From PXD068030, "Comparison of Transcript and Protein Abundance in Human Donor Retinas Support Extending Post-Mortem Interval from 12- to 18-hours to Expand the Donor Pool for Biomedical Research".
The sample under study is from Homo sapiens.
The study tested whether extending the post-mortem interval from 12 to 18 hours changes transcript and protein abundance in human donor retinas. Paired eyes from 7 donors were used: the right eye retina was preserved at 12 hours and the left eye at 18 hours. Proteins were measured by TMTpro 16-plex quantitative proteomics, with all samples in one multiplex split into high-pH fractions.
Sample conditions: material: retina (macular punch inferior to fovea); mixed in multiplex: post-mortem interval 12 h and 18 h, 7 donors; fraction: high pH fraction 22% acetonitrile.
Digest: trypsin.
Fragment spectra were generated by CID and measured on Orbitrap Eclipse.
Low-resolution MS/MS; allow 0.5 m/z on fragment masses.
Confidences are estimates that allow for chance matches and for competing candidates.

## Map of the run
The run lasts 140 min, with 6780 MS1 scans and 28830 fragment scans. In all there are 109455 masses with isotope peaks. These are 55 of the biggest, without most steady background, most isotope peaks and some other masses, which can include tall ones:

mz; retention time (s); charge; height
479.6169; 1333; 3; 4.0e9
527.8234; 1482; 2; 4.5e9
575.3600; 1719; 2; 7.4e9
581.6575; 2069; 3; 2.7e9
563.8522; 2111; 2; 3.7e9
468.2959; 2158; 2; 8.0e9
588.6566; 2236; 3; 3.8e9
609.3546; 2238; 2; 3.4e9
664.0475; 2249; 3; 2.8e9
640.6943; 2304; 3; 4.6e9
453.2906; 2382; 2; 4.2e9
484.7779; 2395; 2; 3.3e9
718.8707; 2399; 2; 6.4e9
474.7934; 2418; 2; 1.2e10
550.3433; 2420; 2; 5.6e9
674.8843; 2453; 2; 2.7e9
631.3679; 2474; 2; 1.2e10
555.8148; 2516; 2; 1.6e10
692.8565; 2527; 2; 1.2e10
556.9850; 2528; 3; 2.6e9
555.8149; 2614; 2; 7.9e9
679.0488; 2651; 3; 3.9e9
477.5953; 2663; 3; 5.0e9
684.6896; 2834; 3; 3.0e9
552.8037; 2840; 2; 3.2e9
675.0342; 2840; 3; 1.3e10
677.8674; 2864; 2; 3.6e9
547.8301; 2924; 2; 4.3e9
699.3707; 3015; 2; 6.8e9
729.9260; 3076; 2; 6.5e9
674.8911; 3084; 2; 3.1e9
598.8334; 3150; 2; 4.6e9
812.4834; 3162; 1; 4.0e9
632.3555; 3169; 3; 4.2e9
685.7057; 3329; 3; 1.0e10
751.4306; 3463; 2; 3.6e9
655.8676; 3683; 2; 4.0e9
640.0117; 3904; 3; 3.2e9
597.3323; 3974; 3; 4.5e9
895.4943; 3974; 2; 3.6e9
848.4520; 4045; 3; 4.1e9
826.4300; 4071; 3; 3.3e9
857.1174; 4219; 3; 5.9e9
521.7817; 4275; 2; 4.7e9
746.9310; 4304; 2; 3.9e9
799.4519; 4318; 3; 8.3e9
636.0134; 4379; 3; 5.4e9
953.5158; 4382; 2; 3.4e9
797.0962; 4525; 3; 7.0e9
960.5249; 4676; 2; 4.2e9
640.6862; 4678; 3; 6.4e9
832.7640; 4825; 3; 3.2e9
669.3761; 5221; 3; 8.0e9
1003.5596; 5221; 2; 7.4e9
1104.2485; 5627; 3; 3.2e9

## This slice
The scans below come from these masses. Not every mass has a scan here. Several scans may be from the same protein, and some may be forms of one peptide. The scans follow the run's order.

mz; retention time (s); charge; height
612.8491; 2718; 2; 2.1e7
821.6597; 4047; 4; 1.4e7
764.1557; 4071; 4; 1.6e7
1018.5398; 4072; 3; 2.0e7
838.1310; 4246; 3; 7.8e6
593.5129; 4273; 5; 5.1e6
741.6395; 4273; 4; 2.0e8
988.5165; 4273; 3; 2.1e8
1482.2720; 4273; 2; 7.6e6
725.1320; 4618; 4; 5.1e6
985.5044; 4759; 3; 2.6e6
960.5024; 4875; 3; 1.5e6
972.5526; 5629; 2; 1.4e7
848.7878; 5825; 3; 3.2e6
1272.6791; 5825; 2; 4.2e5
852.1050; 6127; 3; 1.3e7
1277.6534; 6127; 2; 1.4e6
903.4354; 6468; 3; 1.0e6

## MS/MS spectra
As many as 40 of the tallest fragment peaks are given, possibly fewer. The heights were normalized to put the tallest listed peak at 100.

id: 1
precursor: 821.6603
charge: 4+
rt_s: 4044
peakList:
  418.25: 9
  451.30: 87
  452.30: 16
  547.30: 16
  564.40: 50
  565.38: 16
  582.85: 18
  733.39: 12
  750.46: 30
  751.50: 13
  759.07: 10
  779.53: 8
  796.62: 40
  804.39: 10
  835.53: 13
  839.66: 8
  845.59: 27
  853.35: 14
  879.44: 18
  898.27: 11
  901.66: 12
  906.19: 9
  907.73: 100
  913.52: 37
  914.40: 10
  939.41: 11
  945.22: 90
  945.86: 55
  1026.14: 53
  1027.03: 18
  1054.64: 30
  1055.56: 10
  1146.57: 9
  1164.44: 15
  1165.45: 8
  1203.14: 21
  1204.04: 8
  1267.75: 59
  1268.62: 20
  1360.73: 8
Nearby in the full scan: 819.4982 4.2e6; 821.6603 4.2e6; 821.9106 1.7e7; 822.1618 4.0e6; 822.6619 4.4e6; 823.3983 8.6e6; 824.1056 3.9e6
Candidates: {"[TMTpro]-DDGNM[Oxidation]PDVPSHPQDPQGPSLEWLK[TMTpro]": "90%"}
Protein: NADH dehydrogenase [ubiquinone] 1 alpha subcomplex subunit 3 (NDUFA3, O95167)
Fragment annotation: [(451.30, "y1"), (1267.75, "b21²⁺"), (1026.14, "b16²⁺"), (564.40, "y2"), (913.52, "b14²⁺"), (750.46, "y3"), (1054.64, "b17²⁺"), (1203.14, "b20²⁺"), (879.44, "y4"), (582.85, "b8²⁺"), (565.38, "y2 iso1"), (452.30, "y1 iso1"), (547.30, "y2-NH3"), (1164.44, "b8"), (853.35, "b5"), (751.50, "y3 iso1"), (733.39, "y3-NH3"), (898.27, "y21³⁺"), (1146.57, "b19²⁺ or b8-H2O"), (1360.73, "b22²⁺"), (1165.45, "b8 iso1")]

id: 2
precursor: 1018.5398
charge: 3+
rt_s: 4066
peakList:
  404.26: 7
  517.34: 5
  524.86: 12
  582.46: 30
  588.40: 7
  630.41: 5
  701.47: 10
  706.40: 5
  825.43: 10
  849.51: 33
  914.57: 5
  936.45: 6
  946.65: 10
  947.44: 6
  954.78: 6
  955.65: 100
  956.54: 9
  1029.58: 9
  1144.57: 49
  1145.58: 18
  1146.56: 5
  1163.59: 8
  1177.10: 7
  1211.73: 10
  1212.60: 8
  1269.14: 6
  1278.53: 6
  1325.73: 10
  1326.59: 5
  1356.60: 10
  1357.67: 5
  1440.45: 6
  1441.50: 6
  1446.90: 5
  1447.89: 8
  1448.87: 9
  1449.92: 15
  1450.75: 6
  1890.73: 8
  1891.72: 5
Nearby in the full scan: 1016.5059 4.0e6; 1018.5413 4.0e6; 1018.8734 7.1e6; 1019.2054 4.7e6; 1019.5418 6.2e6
Candidates: {"[TMTpro]-VIAINVDDPDAANYN[Deamidated]DINDVK[TMTpro]R": "98%"}
Protein: Inorganic pyrophosphatase (PPA1, Q15181)
Fragment annotation: [(955.65, "y14²⁺"), (1144.57, "b8"), (849.51, "y12²⁺"), (582.46, "y7²⁺"), (1145.58, "b8 iso1"), (524.86, "y6²⁺"), (1356.60, "b10"), (1325.73, "y21²⁺"), (701.47, "b4"), (1029.58, "b7"), (1163.59, "y7"), (1890.73, "b15"), (1177.10, "y18²⁺"), (588.40, "b3"), (404.26, "b1"), (1278.53, "y8"), (1440.45, "b21²⁺"), (1269.14, "y20²⁺"), (1891.72, "b15 iso1"), (1357.67, "b10 iso1"), (914.57, "b6"), (517.34, "b2"), (706.40, "y3")]

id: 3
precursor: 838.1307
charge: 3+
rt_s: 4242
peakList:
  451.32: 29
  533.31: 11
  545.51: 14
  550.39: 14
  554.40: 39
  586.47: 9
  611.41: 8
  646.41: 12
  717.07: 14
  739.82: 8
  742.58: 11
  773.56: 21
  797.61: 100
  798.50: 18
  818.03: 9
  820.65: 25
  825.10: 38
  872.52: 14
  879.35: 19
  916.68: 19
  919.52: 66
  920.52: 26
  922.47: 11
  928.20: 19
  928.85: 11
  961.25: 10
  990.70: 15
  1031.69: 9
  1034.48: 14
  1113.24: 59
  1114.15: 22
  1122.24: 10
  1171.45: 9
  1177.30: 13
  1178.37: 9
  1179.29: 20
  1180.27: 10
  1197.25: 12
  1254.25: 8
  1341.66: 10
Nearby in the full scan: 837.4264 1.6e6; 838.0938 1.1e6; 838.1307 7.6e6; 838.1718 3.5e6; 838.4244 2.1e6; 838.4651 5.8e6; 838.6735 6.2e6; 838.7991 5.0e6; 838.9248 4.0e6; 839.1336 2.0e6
Candidates: {"[TMTpro]-IDLPEVQIEHDPELEK[TMTpro]": "90%"}
Protein: Zinc finger protein 638 (ZNF638, Q14966)
Fragment annotation: [(797.61, "b11²⁺"), (919.52, "y5"), (451.32, "y1"), (920.52, "y5 iso1"), (990.70, "y14²⁺"), (1034.48, "y6"), (872.52, "b5"), (646.41, "b3"), (533.31, "b2"), (1341.66, "b9"), (1031.69, "b15²⁺"), (586.47, "y7²⁺"), (739.82, "b10²⁺")]

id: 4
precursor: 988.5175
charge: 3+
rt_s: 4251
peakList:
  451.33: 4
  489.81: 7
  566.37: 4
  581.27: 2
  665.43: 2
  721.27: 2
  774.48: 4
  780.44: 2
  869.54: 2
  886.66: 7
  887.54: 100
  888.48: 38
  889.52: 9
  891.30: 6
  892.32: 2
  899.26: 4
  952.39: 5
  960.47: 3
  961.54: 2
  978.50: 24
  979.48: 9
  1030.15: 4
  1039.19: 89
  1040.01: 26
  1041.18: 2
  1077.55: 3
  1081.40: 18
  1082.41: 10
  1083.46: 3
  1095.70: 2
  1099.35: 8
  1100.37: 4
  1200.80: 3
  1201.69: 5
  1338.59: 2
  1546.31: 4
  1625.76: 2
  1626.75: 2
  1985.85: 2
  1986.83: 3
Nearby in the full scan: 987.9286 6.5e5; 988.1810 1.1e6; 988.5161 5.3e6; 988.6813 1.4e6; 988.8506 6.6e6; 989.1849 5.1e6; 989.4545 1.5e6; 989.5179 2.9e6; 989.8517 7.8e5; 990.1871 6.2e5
Candidates: {"[TMTpro]-AIVDALPPPC[Carbamidomethyl]ESAC[Carbamidomethyl]TVPTDVDK[TMTpro]": "99%"}
Protein: Inorganic pyrophosphatase (PPA1, Q15181)
Fragment annotation: [(887.54, "b6"), (1039.19, "y16²⁺"), (888.48, "b6 iso1"), (978.50, "y6"), (979.48, "y6 iso1"), (489.81, "y6²⁺"), (566.37, "y2"), (1030.15, "y16-H2O²⁺"), (774.48, "b5"), (451.33, "y1"), (1077.55, "y7"), (960.47, "y6-H2O"), (1986.83, "b16 iso1"), (665.43, "y3"), (1985.85, "b16"), (869.54, "b6-H2O"), (1095.70, "y17²⁺"), (780.44, "y4")]

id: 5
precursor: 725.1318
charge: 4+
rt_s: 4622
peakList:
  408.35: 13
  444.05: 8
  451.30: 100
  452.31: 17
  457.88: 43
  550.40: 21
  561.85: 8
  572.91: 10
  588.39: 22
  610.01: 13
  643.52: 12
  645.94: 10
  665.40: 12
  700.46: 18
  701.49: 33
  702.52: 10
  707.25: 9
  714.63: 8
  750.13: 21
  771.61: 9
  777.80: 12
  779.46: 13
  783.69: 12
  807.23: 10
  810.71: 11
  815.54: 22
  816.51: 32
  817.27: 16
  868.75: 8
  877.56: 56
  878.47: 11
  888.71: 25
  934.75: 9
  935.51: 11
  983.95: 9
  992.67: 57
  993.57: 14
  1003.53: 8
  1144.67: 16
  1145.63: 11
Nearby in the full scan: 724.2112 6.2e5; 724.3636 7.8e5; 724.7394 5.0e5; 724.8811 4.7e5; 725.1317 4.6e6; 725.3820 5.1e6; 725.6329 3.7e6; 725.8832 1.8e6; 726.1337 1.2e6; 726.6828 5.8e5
Compared with scan 2, this peptide measures about 156.10 Da lighter. The peaks in common include that scan's b3, b4 and b8. Shifted by that mass, divided by the ion's charge: scan 2's y3 to 550.40 (y2 here), y12²⁺ to 771.61 (y11²⁺ here), y14²⁺ to 877.56 (y13²⁺ here).
Candidates: {"[TMTpro]-VIAINVDDPDAANYN[Deamidated]DINDVK[TMTpro]": "75%", "[TMTpro]-VIAINVDDPDAAN[Deamidated]YNDINDVK[TMTpro]": "20%"}
Same sequence; the site is what is uncertain.
Protein: Inorganic pyrophosphatase (PPA1, Q15181)
Fragment annotation, assuming the first: [(451.30, "y1"), (992.67, "y15²⁺"), (877.56, "y13²⁺"), (457.88, "b6²⁺"), (701.49, "b4"), (888.71, "b14²⁺"), (588.39, "b3"), (815.54, "b5"), (750.13, "b12²⁺"), (550.40, "y2"), (700.46, "y9²⁺"), (452.31, "y1 iso1"), (1144.67, "b8"), (779.46, "y4"), (665.40, "y3"), (643.52, "y8²⁺"), (1145.63, "b8 iso1"), (702.52, "b4 iso1"), (807.23, "b13²⁺"), (771.61, "y11²⁺"), (1003.53, "b16²⁺"), (714.63, "b11²⁺"), (561.85, "y7²⁺")]

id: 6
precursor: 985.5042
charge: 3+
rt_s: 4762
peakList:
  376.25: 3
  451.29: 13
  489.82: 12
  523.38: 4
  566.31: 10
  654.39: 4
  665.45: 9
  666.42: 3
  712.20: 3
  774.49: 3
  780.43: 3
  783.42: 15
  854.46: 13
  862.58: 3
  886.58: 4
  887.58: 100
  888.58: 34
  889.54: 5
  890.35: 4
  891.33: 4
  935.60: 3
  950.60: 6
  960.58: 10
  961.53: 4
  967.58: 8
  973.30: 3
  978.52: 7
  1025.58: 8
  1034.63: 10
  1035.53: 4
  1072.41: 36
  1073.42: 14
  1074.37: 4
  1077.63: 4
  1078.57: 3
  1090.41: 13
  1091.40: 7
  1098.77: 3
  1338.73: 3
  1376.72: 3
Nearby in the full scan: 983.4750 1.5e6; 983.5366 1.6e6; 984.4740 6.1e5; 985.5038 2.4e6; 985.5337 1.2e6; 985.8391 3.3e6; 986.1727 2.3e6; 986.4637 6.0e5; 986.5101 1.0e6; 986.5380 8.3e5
Compared with scan 4, this peptide measures about 9.04 Da lighter. The peaks in common include that scan's b6, y1, y2, y3, y4, y6, y6²⁺ and y7. Shifted by that mass, divided by the ion's charge: that scan's y16²⁺ to 1034.63.
Candidates: {"[TMTpro]-AIVDALPPPC[Trioxidation]ESAC[Carbamidomethyl]TVPTDVDK[TMTpro]": "80%"}
Protein: Inorganic pyrophosphatase (PPA1, Q15181), if the peptide is right
Fragment annotation: [(887.58, "b6"), (888.58, "b6 iso1"), (451.29, "y1"), (489.82, "y6²⁺"), (1034.63, "y16²⁺"), (960.58, "y6-H2O"), (566.31, "y2"), (665.45, "y3"), (1025.58, "y16-H2O²⁺"), (978.52, "y6"), (1077.63, "y7"), (376.25, "b1"), (774.49, "b5"), (780.43, "y4"), (1078.57, "y7 iso1"), (666.42, "y3 iso1"), (1338.73, "y9")]

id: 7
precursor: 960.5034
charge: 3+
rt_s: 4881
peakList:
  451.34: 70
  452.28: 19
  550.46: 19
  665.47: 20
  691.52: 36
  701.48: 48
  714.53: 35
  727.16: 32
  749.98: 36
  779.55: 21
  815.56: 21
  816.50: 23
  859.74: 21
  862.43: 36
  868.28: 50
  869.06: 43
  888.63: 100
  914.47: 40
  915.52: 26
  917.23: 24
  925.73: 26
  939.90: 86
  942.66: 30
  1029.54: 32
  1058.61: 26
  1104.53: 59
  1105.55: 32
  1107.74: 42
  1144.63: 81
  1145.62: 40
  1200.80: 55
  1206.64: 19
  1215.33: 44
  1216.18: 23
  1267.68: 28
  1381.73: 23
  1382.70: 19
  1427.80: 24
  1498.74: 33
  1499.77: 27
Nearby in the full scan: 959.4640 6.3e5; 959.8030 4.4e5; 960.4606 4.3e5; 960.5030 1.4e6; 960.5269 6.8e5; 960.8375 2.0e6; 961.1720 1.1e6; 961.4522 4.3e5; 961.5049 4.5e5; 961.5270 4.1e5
Compared with scan 2, this peptide measures about 174.11 Da lighter. Shared peaks include scan 2's b4, b6, b7 and b8. Moved by the same mass, divided by the ion's charge: scan 2's y8 to 1104.53 (y7 here), y14²⁺ to 868.28 (y13²⁺ here).
Candidates: {"[TMTpro]-VIAINVDDPDAANYN[Ammonia-loss]DINDVK[TMTpro]": "65%", "[TMTpro]-VIAINVDDPDAANYNDIN[Ammonia-loss]DVK[TMTpro]": "5%"}
Same sequence; the site is what is uncertain.
Protein: Inorganic pyrophosphatase (PPA1, Q15181), if the peptide is right
Fragment annotation, assuming the first: [(888.63, "b14²⁺"), (1144.63, "b8"), (451.34, "y1"), (1104.53, "y7"), (868.28, "y13²⁺"), (701.48, "b4"), (1215.33, "b20²⁺"), (1145.62, "b8 iso1"), (914.47, "b6"), (749.98, "b12²⁺"), (691.52, "y9²⁺"), (714.53, "b11²⁺"), (1498.74, "b12"), (1029.54, "b7"), (727.16, "y10²⁺"), (1105.55, "y7 iso1"), (1267.68, "y8"), (1499.77, "b12 iso1"), (925.73, "y14²⁺"), (915.52, "b6 iso1"), (1427.80, "b11"), (1381.73, "y9"), (779.55, "y4"), (815.56, "b5"), (665.47, "y3"), (452.28, "y1 iso1"), (550.46, "y2"), (1382.70, "y9 iso1")]

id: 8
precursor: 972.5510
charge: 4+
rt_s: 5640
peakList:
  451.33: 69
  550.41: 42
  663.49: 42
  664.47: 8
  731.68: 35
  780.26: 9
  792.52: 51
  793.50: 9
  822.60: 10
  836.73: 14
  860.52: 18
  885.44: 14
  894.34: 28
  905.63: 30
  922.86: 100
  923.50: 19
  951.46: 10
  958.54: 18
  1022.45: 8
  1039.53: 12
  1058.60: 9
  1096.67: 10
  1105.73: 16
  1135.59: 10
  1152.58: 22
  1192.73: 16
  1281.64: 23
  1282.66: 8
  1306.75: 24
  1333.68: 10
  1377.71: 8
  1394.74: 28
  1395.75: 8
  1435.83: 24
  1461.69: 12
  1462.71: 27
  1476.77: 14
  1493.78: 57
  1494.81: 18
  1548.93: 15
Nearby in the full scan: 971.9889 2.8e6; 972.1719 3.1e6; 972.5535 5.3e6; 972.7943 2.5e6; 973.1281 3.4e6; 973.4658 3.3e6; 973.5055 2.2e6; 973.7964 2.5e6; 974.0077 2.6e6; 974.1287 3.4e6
Candidates: unassigned

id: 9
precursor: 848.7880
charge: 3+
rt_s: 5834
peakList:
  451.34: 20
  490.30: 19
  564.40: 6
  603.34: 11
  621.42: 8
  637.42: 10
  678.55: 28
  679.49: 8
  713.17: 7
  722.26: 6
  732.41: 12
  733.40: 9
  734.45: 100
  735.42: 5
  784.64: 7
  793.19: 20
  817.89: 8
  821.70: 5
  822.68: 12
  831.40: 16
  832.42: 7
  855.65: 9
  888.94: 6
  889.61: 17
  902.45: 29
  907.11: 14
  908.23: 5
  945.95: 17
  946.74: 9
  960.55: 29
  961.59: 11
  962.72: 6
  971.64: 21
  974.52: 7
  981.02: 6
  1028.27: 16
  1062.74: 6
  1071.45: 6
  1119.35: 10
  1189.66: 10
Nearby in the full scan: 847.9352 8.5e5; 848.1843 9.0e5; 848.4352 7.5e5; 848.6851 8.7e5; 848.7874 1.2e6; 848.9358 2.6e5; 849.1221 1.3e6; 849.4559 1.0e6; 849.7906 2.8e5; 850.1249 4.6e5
Candidates: {"[TMTpro]-LADELNPLNASQEIELSLDR": "90%"}
Protein: Integrator complex subunit 15 (INTS15, Q96N11)
Fragment annotation: [(960.55, "b6"), (678.55, "b10²⁺"), (971.64, "b15²⁺"), (793.19, "y14²⁺"), (490.30, "y4"), (1028.27, "b16²⁺"), (907.11, "b14²⁺"), (732.41, "y6"), (603.34, "y5"), (961.59, "b6 iso1"), (1119.35, "b18-H2O²⁺"), (1189.66, "y10"), (974.52, "y8"), (1062.74, "b17-H2O²⁺")]

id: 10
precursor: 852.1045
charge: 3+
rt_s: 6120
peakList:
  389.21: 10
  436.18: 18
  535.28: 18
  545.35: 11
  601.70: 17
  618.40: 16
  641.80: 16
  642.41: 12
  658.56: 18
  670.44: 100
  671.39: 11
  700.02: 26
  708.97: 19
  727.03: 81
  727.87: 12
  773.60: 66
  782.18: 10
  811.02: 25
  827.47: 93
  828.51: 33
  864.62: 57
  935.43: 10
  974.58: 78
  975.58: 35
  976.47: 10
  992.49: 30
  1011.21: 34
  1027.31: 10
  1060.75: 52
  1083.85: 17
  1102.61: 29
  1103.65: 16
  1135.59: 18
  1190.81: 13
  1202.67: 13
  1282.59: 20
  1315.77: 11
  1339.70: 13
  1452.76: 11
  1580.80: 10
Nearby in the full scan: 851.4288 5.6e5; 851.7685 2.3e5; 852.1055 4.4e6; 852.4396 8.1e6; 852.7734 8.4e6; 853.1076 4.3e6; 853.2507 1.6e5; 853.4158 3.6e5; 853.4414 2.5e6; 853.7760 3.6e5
Candidates: {"[TMTpro]-EALTDADDFGLQFPLDLDVR": "90%"}
Protein: Phospholipid scramblase 3 (PLSCR3, Q9NRY6)
Fragment annotation: [(670.44, "b10²⁺"), (827.47, "y7"), (727.03, "b11²⁺"), (974.58, "y8"), (864.62, "b13²⁺"), (1060.75, "y19²⁺"), (975.58, "y8 iso1"), (828.51, "y7 iso1"), (1102.61, "y9"), (1282.59, "b9"), (1135.59, "b8"), (1083.85, "b17²⁺"), (641.80, "b9²⁺"), (1103.65, "y9 iso1"), (618.40, "b3"), (1339.70, "b10"), (1190.81, "b19²⁺"), (1452.76, "b11"), (389.21, "y3"), (1027.31, "b16²⁺"), (1580.80, "b12"), (782.18, "b12-H2O²⁺")]

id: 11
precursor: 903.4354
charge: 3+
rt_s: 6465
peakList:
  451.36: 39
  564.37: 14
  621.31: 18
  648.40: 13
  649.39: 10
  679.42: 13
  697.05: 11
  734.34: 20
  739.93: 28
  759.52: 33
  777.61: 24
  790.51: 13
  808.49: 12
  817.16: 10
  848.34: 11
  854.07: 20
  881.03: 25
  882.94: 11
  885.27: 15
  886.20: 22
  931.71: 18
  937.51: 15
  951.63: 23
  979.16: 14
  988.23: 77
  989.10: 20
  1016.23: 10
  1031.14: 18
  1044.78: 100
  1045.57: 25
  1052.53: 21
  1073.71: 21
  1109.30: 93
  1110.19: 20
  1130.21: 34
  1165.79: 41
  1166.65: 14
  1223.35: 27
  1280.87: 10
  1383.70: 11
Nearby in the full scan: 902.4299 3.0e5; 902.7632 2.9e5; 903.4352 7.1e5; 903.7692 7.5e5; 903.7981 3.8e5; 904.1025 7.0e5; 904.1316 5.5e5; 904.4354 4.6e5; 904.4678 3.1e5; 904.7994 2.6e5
Candidates: {"[TMTpro]-EENLSMHQMLDQTLLELN[Deamidated]NM": "65%", "[TMTpro]-EENLSMHQMLDQTLLELNN[Deamidated]M": "25%"}
Same sequence; the site is what is uncertain.
Protein: Isoform 3 of Tropomyosin alpha-1 chain (TPM1, P09493-3) (or a close relative)
Fragment annotation, assuming the first: [(1044.78, "b15²⁺"), (1109.30, "b16²⁺"), (988.23, "b14²⁺"), (1165.79, "b17²⁺"), (759.52, "b10²⁺"), (1223.35, "b18²⁺"), (881.03, "b12²⁺"), (1073.71, "y18²⁺"), (734.34, "y6"), (621.31, "y5"), (931.71, "b13²⁺"), (979.16, "b14-H2O²⁺"), (790.51, "b4"), (817.16, "b11²⁺")]

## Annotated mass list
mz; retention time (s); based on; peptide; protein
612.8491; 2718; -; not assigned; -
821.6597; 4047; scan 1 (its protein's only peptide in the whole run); [TMTpro]-DDGNM[Oxidation]PDVPSHPQDPQGPSLEWLK[TMTpro]; NDUFA3 (rests on one peptide)
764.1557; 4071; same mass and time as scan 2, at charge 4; [TMTpro]-VIAINVDDPDAANYN[Deamidated]DINDVK[TMTpro]R; PPA1
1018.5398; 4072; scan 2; [TMTpro]-VIAINVDDPDAANYN[Deamidated]DINDVK[TMTpro]R; PPA1
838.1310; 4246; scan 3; [TMTpro]-IDLPEVQIEHDPELEK[TMTpro]; ZNF638
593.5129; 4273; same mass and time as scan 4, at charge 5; [TMTpro]-AIVDALPPPC[Carbamidomethyl]ESAC[Carbamidomethyl]TVPTDVDK[TMTpro]; PPA1
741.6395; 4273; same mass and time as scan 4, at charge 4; [TMTpro]-AIVDALPPPC[Carbamidomethyl]ESAC[Carbamidomethyl]TVPTDVDK[TMTpro]; PPA1
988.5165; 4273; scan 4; [TMTpro]-AIVDALPPPC[Carbamidomethyl]ESAC[Carbamidomethyl]TVPTDVDK[TMTpro]; PPA1
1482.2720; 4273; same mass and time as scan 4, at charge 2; [TMTpro]-AIVDALPPPC[Carbamidomethyl]ESAC[Carbamidomethyl]TVPTDVDK[TMTpro]; PPA1
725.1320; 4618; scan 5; [TMTpro]-VIAINVDDPDAANYN[Deamidated]DINDVK[TMTpro] (site uncertain); PPA1
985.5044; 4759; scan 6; [TMTpro]-AIVDALPPPC[Trioxidation]ESAC[Carbamidomethyl]TVPTDVDK[TMTpro] (uncertain); PPA1, if the peptide is right
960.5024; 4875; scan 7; [TMTpro]-VIAINVDDPDAANYN[Ammonia-loss]DINDVK[TMTpro] (uncertain); PPA1, if the peptide is right
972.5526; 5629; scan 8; not assigned; -
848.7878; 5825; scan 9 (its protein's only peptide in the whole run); [TMTpro]-LADELNPLNASQEIELSLDR; INTS15 (rests on one peptide)
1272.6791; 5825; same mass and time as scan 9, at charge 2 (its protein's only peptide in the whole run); [TMTpro]-LADELNPLNASQEIELSLDR; INTS15 (rests on one peptide)
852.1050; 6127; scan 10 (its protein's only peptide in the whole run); [TMTpro]-EALTDADDFGLQFPLDLDVR; PLSCR3 (rests on one peptide)
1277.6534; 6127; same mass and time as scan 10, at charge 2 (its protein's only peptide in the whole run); [TMTpro]-EALTDADDFGLQFPLDLDVR; PLSCR3 (rests on one peptide)
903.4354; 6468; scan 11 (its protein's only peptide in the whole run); [TMTpro]-EENLSMHQMLDQTLLELN[Deamidated]NM (site uncertain); TPM1 (or a close relative) (rests on one peptide)

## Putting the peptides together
- Scans 2, 4 and 5: 3 peptides of Inorganic pyrophosphatase (PPA1, Q15181). These scans cover residues 156-177 and 261-282 of its 289 residues. Scans 6 and 7 may belong here too.